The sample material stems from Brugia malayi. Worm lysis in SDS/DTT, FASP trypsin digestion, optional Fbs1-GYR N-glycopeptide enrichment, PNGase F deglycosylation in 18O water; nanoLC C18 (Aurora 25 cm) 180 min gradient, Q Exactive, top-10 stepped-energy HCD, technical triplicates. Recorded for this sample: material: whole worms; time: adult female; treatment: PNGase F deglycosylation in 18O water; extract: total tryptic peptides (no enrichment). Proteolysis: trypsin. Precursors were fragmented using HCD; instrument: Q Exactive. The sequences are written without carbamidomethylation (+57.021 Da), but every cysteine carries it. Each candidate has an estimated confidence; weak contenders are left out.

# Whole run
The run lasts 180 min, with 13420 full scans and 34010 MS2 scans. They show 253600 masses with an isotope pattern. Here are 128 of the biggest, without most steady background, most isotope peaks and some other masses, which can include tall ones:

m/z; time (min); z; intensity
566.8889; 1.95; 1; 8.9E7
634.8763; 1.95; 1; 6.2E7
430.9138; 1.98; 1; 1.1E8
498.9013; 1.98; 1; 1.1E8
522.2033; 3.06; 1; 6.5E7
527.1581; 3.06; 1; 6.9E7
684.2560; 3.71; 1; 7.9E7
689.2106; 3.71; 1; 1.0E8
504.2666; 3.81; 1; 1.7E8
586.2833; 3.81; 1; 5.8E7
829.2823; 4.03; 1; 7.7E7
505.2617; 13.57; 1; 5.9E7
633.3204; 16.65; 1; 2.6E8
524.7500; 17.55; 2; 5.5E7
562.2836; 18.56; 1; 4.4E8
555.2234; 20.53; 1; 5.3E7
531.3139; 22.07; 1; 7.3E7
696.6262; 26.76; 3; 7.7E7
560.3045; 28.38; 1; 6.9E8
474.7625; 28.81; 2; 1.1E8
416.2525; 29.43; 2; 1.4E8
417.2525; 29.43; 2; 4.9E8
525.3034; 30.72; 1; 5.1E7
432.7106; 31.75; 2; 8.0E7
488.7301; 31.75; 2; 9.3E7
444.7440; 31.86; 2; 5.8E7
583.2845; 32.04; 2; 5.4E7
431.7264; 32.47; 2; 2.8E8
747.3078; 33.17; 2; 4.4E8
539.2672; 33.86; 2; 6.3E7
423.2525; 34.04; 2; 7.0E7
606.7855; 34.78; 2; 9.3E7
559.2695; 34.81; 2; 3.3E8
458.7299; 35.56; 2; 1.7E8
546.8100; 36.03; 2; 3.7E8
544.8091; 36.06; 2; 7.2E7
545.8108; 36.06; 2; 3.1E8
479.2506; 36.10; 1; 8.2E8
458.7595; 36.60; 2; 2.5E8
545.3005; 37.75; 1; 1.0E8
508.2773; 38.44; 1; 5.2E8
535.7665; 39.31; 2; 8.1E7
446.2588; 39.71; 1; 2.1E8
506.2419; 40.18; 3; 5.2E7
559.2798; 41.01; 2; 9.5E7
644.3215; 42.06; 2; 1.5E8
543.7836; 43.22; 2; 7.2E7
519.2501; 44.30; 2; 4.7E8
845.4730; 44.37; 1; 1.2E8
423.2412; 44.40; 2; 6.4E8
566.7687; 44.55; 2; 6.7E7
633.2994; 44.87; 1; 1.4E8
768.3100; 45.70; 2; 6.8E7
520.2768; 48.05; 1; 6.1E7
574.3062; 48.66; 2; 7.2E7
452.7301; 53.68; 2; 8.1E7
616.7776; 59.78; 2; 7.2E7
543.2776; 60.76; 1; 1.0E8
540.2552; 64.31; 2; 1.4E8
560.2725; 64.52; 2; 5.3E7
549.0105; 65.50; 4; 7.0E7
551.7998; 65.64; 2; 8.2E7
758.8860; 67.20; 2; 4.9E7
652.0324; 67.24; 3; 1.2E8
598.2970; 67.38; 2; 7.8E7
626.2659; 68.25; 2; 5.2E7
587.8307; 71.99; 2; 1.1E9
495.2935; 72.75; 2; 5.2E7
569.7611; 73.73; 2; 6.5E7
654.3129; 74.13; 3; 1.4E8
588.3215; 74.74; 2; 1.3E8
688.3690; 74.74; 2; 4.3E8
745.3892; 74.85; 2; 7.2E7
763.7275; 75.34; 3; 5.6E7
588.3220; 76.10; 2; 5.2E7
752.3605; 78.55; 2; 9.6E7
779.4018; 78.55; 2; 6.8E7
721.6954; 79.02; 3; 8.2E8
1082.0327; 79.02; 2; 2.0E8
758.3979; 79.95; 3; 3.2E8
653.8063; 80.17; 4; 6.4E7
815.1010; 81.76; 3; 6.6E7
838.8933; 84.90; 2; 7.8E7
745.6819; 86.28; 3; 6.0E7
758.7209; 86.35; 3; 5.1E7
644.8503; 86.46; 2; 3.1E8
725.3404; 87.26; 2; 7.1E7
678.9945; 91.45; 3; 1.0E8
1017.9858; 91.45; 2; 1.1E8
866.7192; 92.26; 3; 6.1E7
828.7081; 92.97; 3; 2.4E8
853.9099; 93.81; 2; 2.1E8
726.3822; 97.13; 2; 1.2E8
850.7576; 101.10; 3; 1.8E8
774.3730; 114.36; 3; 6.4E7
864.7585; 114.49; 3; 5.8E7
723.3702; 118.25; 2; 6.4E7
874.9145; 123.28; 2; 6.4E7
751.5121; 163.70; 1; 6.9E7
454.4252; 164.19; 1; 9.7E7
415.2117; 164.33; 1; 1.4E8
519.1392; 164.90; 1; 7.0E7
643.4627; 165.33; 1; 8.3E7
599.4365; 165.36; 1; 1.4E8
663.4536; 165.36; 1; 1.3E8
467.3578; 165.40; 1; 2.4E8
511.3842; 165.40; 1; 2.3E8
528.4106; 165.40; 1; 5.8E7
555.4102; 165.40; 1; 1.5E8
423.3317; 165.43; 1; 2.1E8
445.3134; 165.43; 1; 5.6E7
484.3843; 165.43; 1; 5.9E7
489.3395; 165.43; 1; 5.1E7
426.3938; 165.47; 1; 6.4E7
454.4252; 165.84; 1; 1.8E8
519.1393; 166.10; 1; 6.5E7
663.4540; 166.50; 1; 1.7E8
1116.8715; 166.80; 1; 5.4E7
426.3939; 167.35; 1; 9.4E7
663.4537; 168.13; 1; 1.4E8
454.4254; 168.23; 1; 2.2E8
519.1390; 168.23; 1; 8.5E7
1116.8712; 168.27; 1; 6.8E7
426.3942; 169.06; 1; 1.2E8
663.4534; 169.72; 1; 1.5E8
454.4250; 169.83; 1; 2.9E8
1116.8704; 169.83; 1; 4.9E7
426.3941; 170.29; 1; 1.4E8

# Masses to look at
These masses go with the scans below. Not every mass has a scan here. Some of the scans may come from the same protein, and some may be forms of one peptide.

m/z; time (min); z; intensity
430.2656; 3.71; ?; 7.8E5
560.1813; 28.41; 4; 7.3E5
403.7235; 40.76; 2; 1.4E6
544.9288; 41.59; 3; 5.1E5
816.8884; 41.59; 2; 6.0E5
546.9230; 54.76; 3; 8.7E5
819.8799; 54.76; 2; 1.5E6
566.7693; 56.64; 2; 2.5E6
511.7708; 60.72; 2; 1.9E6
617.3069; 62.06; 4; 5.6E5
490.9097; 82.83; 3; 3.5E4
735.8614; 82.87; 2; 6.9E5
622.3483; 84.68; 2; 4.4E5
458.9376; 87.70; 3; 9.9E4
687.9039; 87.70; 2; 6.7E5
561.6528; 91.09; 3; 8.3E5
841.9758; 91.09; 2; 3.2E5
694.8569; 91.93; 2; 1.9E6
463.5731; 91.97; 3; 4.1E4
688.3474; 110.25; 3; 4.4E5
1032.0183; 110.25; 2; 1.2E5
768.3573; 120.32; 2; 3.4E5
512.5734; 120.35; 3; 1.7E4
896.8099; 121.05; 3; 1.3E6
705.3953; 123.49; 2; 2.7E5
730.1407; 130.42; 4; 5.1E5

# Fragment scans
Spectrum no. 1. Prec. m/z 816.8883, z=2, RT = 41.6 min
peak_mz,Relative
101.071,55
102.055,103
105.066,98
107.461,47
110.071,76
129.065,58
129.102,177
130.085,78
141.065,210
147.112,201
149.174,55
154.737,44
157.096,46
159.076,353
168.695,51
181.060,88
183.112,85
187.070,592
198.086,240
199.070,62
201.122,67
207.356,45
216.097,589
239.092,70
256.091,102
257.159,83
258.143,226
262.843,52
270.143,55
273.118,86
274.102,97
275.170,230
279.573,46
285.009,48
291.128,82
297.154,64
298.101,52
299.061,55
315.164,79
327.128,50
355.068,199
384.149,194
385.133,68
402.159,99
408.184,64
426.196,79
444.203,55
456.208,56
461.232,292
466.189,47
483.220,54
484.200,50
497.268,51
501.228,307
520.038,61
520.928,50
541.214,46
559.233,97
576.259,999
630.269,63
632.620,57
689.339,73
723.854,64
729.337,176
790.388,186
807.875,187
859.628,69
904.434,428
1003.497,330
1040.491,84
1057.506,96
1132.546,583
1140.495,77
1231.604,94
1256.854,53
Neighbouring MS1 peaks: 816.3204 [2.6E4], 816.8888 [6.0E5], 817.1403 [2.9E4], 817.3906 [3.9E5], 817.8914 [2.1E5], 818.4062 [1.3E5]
Peak labels: 101.071 imm Q, 102.055 imm E, 129.102 y1-18, 130.085 y1-17, 147.112 y1, 159.076 a2, 187.070 b2, 198.086 internal SQ-18, 216.097 internal SQ, 256.091 b3-18, 257.159 y2-18, 258.143 y2-17, 274.102 b3, 275.170 y2, 297.154 internal SQV-18, 315.164 internal SQV, 384.149 b4-18, 385.133 b4-17, 402.159 b4, 444.203 y4-17, 461.232 y4, 483.220 b5-18, 484.200 b5-17, 501.228 b5, 559.233 y5-17, 576.259 y5, 630.269 b6, 689.339 y6, 723.854 y13^2, 729.337 b7, 790.388 y7, 807.875 parent-18^2, 904.434 y8, 1003.497 y9, 1040.491 b10-17, 1057.506 b10, 1132.546 y10, 1231.604 y11
Proposed sequence: GESQVEVNTIN[+0.9840]GEQK
Assignment confidence: very high
Other candidates: none
Source protein: BMA-EEF-2 (bma-eef-2, A0A0H5S693)

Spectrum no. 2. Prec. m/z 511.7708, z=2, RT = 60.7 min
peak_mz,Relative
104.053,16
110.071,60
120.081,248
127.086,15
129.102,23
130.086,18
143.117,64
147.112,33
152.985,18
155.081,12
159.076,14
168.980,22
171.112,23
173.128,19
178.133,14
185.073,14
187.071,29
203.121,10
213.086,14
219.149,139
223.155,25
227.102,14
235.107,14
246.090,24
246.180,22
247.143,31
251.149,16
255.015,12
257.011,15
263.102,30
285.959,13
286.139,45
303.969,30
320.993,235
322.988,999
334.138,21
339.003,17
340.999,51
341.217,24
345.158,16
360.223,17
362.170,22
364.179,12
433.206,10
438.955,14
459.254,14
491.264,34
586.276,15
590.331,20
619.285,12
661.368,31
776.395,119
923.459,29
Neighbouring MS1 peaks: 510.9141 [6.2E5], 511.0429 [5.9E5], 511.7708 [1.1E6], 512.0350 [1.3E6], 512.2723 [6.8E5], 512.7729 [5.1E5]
Peak labels: 104.053 imm M, 120.081 imm F, 129.102 y1-18, 130.086 y1-17, 147.112 y1, 219.149 a2, 246.180 y2, 247.143 b2, 286.139 internal DAV, 334.138 internal FDA, 345.158 internal VMN, 360.223 y3, 362.170 b3, 433.206 b4, 491.264 y4, 590.331 y5, 661.368 y6, 776.395 y7, 923.459 y8
Proposed sequence: VFDAVMNVK
Assignment confidence: very high
Other candidates: none
Source protein: BMA-EEF-2 (bma-eef-2, A0A0H5S693)

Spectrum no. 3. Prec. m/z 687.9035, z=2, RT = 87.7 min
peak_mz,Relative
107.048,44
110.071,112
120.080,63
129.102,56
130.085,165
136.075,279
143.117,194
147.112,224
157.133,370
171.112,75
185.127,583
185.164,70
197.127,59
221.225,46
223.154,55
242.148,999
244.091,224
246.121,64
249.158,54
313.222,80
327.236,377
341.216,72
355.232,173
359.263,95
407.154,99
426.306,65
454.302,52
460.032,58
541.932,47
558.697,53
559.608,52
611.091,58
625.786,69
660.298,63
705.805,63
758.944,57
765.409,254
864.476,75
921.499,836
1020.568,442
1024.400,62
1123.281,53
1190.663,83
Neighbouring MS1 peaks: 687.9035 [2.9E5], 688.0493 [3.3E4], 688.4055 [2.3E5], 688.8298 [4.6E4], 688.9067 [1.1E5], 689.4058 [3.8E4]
Peak labels: 129.102 y1-18, 130.085 y1-17, 136.075 imm Y, 143.117 internal GL-28, 147.112 y1, 157.133 a2, 171.112 internal GL, 185.127 b2, 242.148 b3, 244.091 internal DQ, 327.236 a4, 341.216 internal AGLV, 355.232 b4, 359.263 y3, 407.154 internal DQY, 426.306 a5, 454.302 b5, 765.409 y6, 864.476 y7, 921.499 y8, 1020.568 y9, 1190.663 y11
Proposed sequence: IAGLVGVDQYLVK
Assignment confidence: very high
Other candidates: none
Source protein: BMA-EEF-2 (bma-eef-2, A0A0H5S693)

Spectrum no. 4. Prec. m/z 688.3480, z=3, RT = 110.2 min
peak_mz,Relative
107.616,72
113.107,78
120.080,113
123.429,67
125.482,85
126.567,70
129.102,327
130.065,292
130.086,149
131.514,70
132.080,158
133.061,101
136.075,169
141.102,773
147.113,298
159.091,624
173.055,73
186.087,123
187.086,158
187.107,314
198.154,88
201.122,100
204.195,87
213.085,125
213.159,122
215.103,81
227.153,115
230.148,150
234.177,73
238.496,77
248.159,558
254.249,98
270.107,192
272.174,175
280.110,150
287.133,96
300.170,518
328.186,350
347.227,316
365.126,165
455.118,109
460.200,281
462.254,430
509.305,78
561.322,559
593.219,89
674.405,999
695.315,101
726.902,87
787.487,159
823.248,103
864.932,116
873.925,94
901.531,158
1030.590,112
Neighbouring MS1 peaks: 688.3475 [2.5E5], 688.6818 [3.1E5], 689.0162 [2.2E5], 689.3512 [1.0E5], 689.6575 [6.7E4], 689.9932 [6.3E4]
Peak labels: 120.080 imm F, 129.102 y1-18, 130.086 y1-17, 147.113 y1, 159.091 imm W, 173.055 internal DG, 186.087 internal AN, 187.107 internal VD-28, 201.122 internal VT, 213.085 internal PD, 213.159 internal LV, 215.103 internal VD, 230.148 y2-18, 248.159 y2, 270.107 internal GPD, 272.174 a2, 287.133 internal GTGA, 300.170 b2, 328.186 internal LVD, 347.227 y3, 365.126 internal CFG, 460.200 b3, 462.254 y4, 561.322 y5, 674.405 y6, 787.487 y7, 873.925 y17-17^2, 901.531 y8
Proposed sequence: IWCFGPDGTGANILVDVTK
Assignment confidence: very high
Other candidates: none
Source protein: BMA-EEF-2 (bma-eef-2, A0A0H5S693)

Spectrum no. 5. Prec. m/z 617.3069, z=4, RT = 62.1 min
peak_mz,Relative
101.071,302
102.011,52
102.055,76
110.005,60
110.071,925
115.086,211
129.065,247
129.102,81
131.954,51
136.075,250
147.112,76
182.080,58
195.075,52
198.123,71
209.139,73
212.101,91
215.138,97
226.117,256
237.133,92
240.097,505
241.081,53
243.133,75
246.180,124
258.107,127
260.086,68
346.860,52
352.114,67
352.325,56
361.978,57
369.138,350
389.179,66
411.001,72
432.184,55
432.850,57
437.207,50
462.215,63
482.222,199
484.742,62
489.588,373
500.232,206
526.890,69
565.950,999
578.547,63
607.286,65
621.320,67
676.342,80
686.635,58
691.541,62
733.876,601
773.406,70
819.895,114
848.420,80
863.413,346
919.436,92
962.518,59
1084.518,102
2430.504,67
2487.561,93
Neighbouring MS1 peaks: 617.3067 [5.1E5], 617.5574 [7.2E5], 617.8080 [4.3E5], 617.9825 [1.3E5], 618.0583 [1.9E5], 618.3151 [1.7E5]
Peak labels: 101.071 imm Q, 102.055 a1, 110.071 imm H, 129.102 y1-18, 136.075 imm Y, 147.112 y1, 198.123 internal PQ-28, 209.139 internal HV-28, 212.101 internal GGP, 215.138 internal EL-28, 226.117 internal PQ, 237.133 internal HV, 240.097 b2-18, 241.081 b2-17, 243.133 internal EL, 246.180 y2, 258.107 b2, 260.086 internal SGD, 369.138 b3-18, 389.179 internal PQY, 482.222 b4-18, 489.588 y13^3, 500.232 b4, 621.320 y11^2, 733.876 y13^2, 819.895 y15^2, 863.413 y16^2
Proposed sequence: EQELLQSGDPQYAHYGGPLHVK
Assignment confidence: high
Other candidates: none
Source protein: Bm3093, isoform a; Bm3093, isoform c (Bm3093, A0A1I9G6C5)

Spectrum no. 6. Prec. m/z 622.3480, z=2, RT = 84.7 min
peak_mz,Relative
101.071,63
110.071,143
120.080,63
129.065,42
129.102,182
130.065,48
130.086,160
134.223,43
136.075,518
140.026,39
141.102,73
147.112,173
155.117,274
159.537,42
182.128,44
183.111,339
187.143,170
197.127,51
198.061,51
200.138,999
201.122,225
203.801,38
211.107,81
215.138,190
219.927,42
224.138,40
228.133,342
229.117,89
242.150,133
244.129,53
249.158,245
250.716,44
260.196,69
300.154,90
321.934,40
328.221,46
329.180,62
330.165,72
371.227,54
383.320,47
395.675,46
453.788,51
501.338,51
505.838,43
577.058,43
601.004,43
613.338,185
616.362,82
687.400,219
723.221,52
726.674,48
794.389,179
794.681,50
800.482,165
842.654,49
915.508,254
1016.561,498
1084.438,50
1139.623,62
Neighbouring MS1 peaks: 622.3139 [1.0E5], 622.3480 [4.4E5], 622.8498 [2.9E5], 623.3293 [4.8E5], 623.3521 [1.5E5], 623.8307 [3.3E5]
Peak labels: 101.071 imm Q, 129.102 y1-18, 130.086 y1-17, 147.112 y1, 187.143 internal LT-28, 197.127 internal LT-18, 200.138 a2, 201.122 internal DL-28, 211.107 b2-17, 215.138 internal LT, 228.133 b2, 229.117 internal DL, 242.150 internal LQ, 260.196 y2, 300.154 internal DLA, 329.180 b3, 330.165 internal LTD, 371.227 y3-17, 501.338 y4, 613.338 parent-18^2, 616.362 y5, 687.400 y6, 800.482 y7, 915.508 y8, 1016.561 y9
Proposed sequence: NLTDLADLQIK
Assignment confidence: very high
Other candidates: none
Source protein: Sorting nexin (Bma-snx-6, A0A4E9FMV8)

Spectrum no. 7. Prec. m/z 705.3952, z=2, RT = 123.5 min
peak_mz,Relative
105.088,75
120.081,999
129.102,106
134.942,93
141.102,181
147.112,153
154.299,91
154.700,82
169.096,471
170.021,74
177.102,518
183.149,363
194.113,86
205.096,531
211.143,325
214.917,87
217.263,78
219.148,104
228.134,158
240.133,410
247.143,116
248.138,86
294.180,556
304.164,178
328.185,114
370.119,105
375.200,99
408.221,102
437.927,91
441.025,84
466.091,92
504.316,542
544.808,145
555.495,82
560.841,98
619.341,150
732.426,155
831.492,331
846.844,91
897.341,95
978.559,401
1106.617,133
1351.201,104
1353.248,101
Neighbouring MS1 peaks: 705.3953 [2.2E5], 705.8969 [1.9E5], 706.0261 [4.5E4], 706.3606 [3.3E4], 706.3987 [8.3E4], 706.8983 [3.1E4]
Peak labels: 120.081 imm F, 129.102 y1-18, 147.112 y1, 177.102 a2, 183.149 internal PI-28, 205.096 b2, 211.143 internal PI, 219.148 internal FV-28, 228.134 internal VQ, 247.143 internal FV, 294.180 y2, 304.164 b3, 328.185 internal VLD, 375.200 internal FVQ, 504.316 y4, 544.808 y9-18^2, 619.341 y5, 732.426 y6, 831.492 y7, 978.559 y8, 1106.617 y9
Proposed sequence: GFVQFVLDPIFK
Assignment confidence: very high
Other candidates: none
Source protein: BMA-EEF-2 (bma-eef-2, A0A0H5S693)

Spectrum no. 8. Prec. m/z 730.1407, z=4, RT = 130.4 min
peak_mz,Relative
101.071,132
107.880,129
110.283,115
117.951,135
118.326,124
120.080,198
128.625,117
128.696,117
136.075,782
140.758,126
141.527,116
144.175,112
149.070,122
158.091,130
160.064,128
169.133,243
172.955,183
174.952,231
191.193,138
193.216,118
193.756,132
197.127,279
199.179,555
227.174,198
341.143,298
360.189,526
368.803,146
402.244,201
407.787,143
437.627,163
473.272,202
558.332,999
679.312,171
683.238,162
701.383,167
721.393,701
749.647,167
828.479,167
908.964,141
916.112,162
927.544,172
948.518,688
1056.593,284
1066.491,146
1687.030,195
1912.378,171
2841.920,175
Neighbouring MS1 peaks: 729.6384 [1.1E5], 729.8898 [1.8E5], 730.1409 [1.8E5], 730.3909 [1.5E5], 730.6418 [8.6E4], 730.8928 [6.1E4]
Peak labels: 101.071 imm Q, 136.075 imm Y, 158.091 y1-17, 169.133 internal PV-28, 197.127 internal PV, 199.179 a2, 227.174 b2, 341.143 internal PEN, 360.189 internal PVY, 402.244 y3, 473.272 internal PVYL, 558.332 y5, 701.383 internal PVYLVE, 721.393 y6, 828.479 b7, 927.544 b8, 948.518 y9, 1056.593 b9
Proposed sequence: LLEPVYLVEIQCPENAVGGIYGVLNR with an M+2 precursor
Assignment confidence: high
Other candidates: none
Source protein: BMA-EEF-2 (bma-eef-2, A0A0H5S693)

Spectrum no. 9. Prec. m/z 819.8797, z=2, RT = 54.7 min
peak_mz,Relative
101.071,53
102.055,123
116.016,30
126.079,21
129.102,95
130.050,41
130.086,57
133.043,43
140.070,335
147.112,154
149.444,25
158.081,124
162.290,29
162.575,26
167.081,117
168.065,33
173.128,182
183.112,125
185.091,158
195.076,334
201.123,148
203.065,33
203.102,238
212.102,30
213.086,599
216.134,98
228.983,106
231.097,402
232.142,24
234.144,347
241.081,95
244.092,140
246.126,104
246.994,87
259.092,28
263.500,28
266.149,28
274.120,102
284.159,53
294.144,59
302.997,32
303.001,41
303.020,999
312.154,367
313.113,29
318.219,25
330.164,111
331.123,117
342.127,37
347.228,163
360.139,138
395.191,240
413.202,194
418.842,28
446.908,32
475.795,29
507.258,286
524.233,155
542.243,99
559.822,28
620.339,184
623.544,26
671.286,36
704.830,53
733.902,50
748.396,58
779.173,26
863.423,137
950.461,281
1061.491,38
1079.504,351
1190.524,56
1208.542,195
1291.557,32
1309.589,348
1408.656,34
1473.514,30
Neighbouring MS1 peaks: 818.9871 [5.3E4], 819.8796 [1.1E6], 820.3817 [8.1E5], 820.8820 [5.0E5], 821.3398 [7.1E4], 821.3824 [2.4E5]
Peak labels: 101.071 imm Q, 102.055 a1, 129.102 y1-18, 130.086 y1-17, 133.043 imm C(cam), 147.112 y1, 173.128 internal TV-28, 183.112 internal TV-18, 201.123 internal TV, 203.065 internal SD, 203.102 a2, 213.086 b2-18, 216.134 y2-18, 231.097 b2, 234.144 y2, 241.081 internal EE-18, 244.092 internal DQ, 246.126 internal LC-28, 259.092 internal EE, 274.120 internal LC, 312.154 b3-18, 313.113 internal SDQ-18, 330.164 b3, 331.123 internal SDQ, 342.127 internal TEE-18, 347.228 y3, 360.139 internal TEE, 413.202 b4-18, 507.258 y4, 542.243 b5-18, 620.339 y5, 671.286 b6-18, 704.830 y12^2, 748.396 y6, 863.423 y7, 950.461 y8, 1061.491 y9-18, 1079.504 y9, 1190.524 y10-18, 1208.542 y10, 1309.589 y11, 1408.656 y12
Proposed sequence: ETVTEESDQLCLSK
Assignment confidence: very high
Other candidates: none
Source protein: BMA-EEF-2 (bma-eef-2, A0A0H5S693)

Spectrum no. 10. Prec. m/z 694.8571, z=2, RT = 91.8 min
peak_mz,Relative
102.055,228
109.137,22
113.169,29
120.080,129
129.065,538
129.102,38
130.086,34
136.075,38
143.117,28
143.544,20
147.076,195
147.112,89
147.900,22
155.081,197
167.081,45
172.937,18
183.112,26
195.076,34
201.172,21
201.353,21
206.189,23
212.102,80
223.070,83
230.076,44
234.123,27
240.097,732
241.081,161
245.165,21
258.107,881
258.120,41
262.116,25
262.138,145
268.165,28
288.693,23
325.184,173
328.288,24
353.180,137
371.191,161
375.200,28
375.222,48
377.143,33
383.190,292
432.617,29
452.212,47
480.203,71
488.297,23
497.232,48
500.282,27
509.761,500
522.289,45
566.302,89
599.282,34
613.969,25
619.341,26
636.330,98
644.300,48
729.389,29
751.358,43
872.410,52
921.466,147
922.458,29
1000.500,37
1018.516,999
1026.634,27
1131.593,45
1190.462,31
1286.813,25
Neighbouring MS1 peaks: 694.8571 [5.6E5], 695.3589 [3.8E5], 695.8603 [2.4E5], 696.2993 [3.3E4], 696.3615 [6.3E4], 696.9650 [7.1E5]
Peak labels: 102.055 a1, 120.080 imm F, 129.102 y1-18, 130.086 y1-17, 147.112 y1, 155.081 internal PG, 230.076 internal DN, 234.123 internal NF-28, 240.097 b2-18, 241.081 b2-17, 258.107 b2, 262.116 internal NF, 262.138 y2, 268.165 internal IPG, 353.180 b3-18, 371.191 b3, 375.200 internal NFL, 375.222 y3, 377.143 internal DNF, 383.190 internal PGLD, 497.232 internal PGLDN, 509.761 y9^2, 522.289 y4, 566.302 y10^2, 636.330 y5, 644.300 internal PGLDNF, 751.358 y6, 921.466 y8, 1000.500 y9-18, 1018.516 y9, 1131.593 y10
Proposed sequence: EQIPGLDNFLDK
Assignment confidence: very high
Other candidates: none
Source protein: BMA-EEF-2 (bma-eef-2, A0A0H5S693)

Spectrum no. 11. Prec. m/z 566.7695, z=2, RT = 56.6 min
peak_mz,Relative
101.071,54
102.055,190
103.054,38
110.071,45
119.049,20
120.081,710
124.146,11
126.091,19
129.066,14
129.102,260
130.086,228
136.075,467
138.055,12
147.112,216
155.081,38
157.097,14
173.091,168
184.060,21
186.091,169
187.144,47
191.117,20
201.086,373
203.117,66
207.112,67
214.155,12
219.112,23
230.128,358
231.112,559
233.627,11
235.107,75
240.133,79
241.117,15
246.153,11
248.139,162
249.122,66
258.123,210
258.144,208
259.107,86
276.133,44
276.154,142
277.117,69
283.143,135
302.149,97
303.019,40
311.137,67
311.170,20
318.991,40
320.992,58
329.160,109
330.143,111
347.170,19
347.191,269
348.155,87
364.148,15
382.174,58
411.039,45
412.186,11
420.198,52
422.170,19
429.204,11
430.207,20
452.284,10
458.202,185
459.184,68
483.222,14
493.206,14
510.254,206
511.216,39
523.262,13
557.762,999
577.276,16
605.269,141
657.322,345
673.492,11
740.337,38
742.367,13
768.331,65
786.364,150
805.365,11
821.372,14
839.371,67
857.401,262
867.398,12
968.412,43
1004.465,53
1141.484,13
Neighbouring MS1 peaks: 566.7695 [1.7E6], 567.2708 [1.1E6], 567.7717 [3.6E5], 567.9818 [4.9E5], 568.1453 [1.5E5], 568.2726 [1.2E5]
Peak labels: 101.071 a1, 102.055 imm E, 120.081 imm F, 129.102 y1-18, 130.086 y1-17, 136.075 imm Y, 147.112 y1, 173.091 internal AE-28, 191.117 internal FA-28, 201.086 internal AE, 207.112 internal YA-28, 219.112 internal FA, 235.107 internal YA, 248.139 a2, 249.122 internal EF-28, 258.123 b2-18, 258.144 y2-18, 259.107 b2-17, 276.133 b2, 276.154 y2, 277.117 internal EF, 283.143 internal FY-28, 311.137 internal FY, 330.143 b3-17, 347.170 b3, 347.191 y3, 348.155 internal FAE, 364.148 internal YAE, 382.174 internal FYA, 420.198 y7-18^2, 429.204 y7^2, 458.202 b4-18, 459.184 b4-17, 510.254 y4, 511.216 internal AEFY, 557.762 parent-18^2, 605.269 b5-18, 657.322 y5, 768.331 b6-18, 786.364 y6, 839.371 b7-18, 857.401 y7, 968.412 b8-18, 1004.465 y8
Proposed sequence: QFAEFYAEK
Assignment confidence: very high
Other candidates: none
Source protein: BMA-EEF-2 (bma-eef-2, A0A0H5S693)

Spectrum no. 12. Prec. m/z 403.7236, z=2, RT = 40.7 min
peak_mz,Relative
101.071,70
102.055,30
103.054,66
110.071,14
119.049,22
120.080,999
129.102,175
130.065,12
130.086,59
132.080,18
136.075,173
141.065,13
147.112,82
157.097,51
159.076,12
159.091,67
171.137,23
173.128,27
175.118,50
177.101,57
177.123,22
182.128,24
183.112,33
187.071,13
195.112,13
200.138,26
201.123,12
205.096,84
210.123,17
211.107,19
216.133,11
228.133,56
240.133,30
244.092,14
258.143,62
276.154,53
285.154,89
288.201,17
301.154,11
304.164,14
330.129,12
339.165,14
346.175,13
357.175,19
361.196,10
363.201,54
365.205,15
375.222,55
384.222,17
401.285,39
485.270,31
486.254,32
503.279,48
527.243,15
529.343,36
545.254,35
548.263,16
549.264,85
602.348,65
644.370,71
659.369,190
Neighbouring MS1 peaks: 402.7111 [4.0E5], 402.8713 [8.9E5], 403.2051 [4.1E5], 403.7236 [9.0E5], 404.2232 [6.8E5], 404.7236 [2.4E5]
Peak labels: 101.071 imm Q, 102.055 imm E, 120.080 imm F, 129.102 y1-18, 130.086 y1-17, 147.112 y1, 157.097 internal GV, 177.101 a2, 200.138 internal VQ-28, 205.096 b2, 228.133 internal VQ, 258.143 y2-18, 276.154 y2, 285.154 internal GVQ, 304.164 b3, 339.165 internal QVE-18, 357.175 internal QVE, 375.222 y3, 384.222 internal GVQV, 485.270 y4-18, 486.254 y4-17, 503.279 y4, 602.348 y5, 659.369 y6
Proposed sequence: FGVQVEK
Assignment confidence: very high
Other candidates: none
Source protein: BMA-EEF-2 (bma-eef-2, A0A0H5S693)

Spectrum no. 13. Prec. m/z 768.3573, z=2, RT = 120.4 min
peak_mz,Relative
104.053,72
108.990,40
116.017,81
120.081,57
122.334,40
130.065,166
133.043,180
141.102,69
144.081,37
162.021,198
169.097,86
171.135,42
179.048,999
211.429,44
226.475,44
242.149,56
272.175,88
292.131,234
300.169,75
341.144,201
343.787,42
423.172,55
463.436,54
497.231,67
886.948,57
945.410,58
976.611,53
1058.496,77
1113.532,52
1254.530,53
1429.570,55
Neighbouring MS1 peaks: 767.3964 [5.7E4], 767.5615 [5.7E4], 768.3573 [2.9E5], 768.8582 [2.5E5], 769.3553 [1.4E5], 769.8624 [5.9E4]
Peak labels: 104.053 imm M, 133.043 imm C(cam), 141.102 internal PA-28, 169.097 internal PA, 179.048 y1, 242.149 internal LQ, 272.175 a2, 292.131 y2, 300.169 b2, 341.144 internal PAGD, 423.172 y3, 1113.532 b10
Proposed sequence: WLPAGDTMLQMIC
Assignment confidence: high
Other candidates: none
Source protein: BMA-EEF-2 (bma-eef-2, A0A0H5S693)

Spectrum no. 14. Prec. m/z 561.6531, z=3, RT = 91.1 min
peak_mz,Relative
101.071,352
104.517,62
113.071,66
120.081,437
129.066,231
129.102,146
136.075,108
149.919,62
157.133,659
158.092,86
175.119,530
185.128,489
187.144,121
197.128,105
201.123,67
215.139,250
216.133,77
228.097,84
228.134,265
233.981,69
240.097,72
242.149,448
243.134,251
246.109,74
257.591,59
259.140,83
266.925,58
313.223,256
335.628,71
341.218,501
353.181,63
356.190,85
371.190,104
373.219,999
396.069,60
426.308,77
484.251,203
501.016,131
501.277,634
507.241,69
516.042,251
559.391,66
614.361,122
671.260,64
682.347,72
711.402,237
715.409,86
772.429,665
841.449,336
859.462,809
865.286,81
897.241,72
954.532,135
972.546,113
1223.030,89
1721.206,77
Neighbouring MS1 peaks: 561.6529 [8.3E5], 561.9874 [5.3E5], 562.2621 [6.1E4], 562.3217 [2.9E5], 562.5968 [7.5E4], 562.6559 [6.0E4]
Peak labels: 101.071 imm Q, 129.066 internal AG, 157.133 a2, 158.092 y1-17, 175.119 y1, 185.128 b2, 187.144 internal TL-28, 197.128 internal TL-18, 201.123 internal LS, 215.139 internal TL, 228.097 internal SGT-18, 228.134 internal AGV, 242.149 b3, 243.134 internal LE, 246.109 internal SGT, 259.140 y2-17, 313.223 a4, 341.218 b4, 353.181 internal LEQ-18, 356.190 y3-17, 371.190 internal LEQ, 373.219 y3, 484.251 y4-17, 501.277 y4, 614.361 y5, 711.402 b7, 715.409 y6, 772.429 y7, 841.449 y8-18, 859.462 y8, 954.532 y9-18, 972.546 y9
Proposed sequence: IAGVLEQLSGTLQPTR
Assignment confidence: very high
Other candidates: none
Source protein: Bm3093, isoform a; Bm3093, isoform c (Bm3093, A0A1I9G6C5)

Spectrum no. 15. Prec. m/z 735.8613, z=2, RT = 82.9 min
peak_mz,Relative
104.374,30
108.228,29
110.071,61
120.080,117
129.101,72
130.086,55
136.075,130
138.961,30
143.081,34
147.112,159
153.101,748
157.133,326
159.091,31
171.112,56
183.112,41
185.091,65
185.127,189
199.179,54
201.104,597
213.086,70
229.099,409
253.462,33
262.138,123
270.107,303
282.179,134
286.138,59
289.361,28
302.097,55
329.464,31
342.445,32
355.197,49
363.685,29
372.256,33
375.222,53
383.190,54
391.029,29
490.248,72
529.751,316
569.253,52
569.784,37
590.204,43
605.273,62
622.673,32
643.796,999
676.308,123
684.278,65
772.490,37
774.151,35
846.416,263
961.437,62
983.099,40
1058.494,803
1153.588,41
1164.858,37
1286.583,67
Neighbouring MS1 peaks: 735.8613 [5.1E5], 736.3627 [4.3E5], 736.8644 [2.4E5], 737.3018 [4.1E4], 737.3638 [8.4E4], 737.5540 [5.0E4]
Peak labels: 129.101 y1-18, 130.086 y1-17, 147.112 y1, 157.133 a2, 171.112 internal GL, 185.091 internal PD-28, 185.127 b2, 201.104 internal PM-28, 213.086 internal PD, 229.099 internal PM, 262.138 y2, 270.107 internal PDG, 282.179 b3, 286.138 internal DGL, 302.097 internal ADD, 375.222 y3, 383.190 internal PDGL, 490.248 y4, 529.751 y10^2, 569.253 internal PDGLAD, 605.273 y5, 643.796 y12^2, 676.308 y6, 846.416 y8, 961.437 y9, 1058.494 y10, 1286.583 y12
Proposed sequence: ALPMPDGLADDIDK
Assignment confidence: very high
Other candidates: none
Source protein: BMA-EEF-2 (bma-eef-2, A0A0H5S693)

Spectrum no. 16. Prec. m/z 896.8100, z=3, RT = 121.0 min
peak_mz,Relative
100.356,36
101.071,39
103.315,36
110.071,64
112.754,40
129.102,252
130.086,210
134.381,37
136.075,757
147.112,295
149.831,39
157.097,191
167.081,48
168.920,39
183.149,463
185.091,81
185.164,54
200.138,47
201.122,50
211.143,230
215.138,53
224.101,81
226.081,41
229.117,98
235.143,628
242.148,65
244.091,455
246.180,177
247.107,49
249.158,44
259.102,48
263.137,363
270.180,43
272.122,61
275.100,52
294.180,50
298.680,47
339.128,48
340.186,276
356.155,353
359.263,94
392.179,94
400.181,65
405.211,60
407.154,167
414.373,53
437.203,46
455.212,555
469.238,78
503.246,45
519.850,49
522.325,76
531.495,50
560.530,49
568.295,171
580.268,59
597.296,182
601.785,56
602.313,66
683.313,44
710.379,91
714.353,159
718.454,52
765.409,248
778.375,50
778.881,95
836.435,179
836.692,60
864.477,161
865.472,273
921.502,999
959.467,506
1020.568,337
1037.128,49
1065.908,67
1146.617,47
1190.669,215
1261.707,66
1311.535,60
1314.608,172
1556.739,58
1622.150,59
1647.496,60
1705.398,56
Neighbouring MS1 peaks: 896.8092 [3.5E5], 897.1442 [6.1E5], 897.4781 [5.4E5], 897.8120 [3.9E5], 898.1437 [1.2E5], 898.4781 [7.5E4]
Against scan 3, this peptide measures about 1313.62 Da heavier. Shared peaks include scan 3's y1, y3, y6, y7, y8, y9 and y11.
Peak labels: 101.071 imm Q, 129.102 y1-18, 130.086 y1-17, 136.075 imm Y, 147.112 y1, 157.097 internal VG, 167.081 internal PS-18, 183.149 internal PI-28, 185.091 internal PS, 201.122 internal VE-28, 211.143 internal PI, 229.117 internal VE, 235.143 a2, 242.148 internal IAG, 244.091 internal DQ, 246.180 y2, 259.102 internal SGN, 263.137 b2, 270.180 internal GLV, 272.122 internal GVD, 340.186 internal EPI, 356.155 internal PSGN, 359.263 y3, 392.179 b3, 400.181 internal GVDQ, 405.211 internal QYL, 407.154 internal DQY, 455.212 internal PIED, 469.238 internal PSGNI, 522.325 y4, 568.295 internal PIEDI, 602.313 b5, 765.409 y6, 864.477 y7, 865.472 y17^2, 921.502 y8, 959.467 b8, 1020.568 y9, 1190.669 y11, 1261.707 y12, 1314.608 b12
Proposed sequence: YVEPIEDIPSGNIAGLVGVDQYLVK
Assignment confidence: very high
Other candidates: none
Source protein: BMA-EEF-2 (bma-eef-2, A0A0H5S693)

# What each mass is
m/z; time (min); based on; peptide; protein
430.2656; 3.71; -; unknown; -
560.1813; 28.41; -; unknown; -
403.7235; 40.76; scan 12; FGVQVEK; bma-eef-2
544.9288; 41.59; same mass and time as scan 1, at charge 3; GESQVEVNTIN[+0.9840]GEQK; bma-eef-2
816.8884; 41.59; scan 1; GESQVEVNTIN[+0.9840]GEQK; bma-eef-2
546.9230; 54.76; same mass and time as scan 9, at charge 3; ETVTEESDQLCLSK; bma-eef-2
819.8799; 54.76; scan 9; ETVTEESDQLCLSK; bma-eef-2
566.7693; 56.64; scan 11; QFAEFYAEK; bma-eef-2
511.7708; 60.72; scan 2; VFDAVMNVK; bma-eef-2
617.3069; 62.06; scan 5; EQELLQSGDPQYAHYGGPLHVK; Bm3093, isoform a; Bm3093, isoform c (A0A1I9G6C5)
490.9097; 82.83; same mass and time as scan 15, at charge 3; ALPMPDGLADDIDK; bma-eef-2
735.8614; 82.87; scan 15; ALPMPDGLADDIDK; bma-eef-2
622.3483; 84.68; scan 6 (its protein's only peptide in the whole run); NLTDLADLQIK; Bma-snx-6 (rests on one peptide)
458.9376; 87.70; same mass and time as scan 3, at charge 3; IAGLVGVDQYLVK; bma-eef-2
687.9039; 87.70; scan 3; IAGLVGVDQYLVK; bma-eef-2
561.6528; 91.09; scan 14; IAGVLEQLSGTLQPTR; Bm3093, isoform a; Bm3093, isoform c (A0A1I9G6C5)
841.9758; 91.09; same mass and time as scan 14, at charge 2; IAGVLEQLSGTLQPTR; Bm3093, isoform a; Bm3093, isoform c (A0A1I9G6C5)
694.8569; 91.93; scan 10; EQIPGLDNFLDK; bma-eef-2
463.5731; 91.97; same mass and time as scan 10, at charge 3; EQIPGLDNFLDK; bma-eef-2
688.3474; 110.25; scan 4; IWCFGPDGTGANILVDVTK; bma-eef-2
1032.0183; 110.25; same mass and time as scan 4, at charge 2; IWCFGPDGTGANILVDVTK; bma-eef-2
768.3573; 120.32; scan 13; WLPAGDTMLQMIC; bma-eef-2
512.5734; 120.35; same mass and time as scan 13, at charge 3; WLPAGDTMLQMIC; bma-eef-2
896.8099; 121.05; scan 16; YVEPIEDIPSGNIAGLVGVDQYLVK; bma-eef-2
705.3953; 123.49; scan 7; GFVQFVLDPIFK; bma-eef-2
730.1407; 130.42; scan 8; LLEPVYLVEIQCPENAVGGIYGVLNR with an M+2 precursor; bma-eef-2

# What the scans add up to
- Scans 1, 2, 3, 4, 7, 8, 9, 10, 11, 12, 13, 15 and 16: 13 peptides of BMA-EEF-2 (bma-eef-2, A0A0H5S693). These scans cover residues 91-105, 238-253, 282-302, 337-349, 451-475, 575-588, 600-613, 643-661, 734-759 and 840-851 of its 852 residues.
- Scans 5 and 14: 2 peptides of Bm3093, isoform a; Bm3093, isoform c (Bm3093, A0A1I9G6C5). These scans cover residues 240-261 and 275-290 of its 375 residues.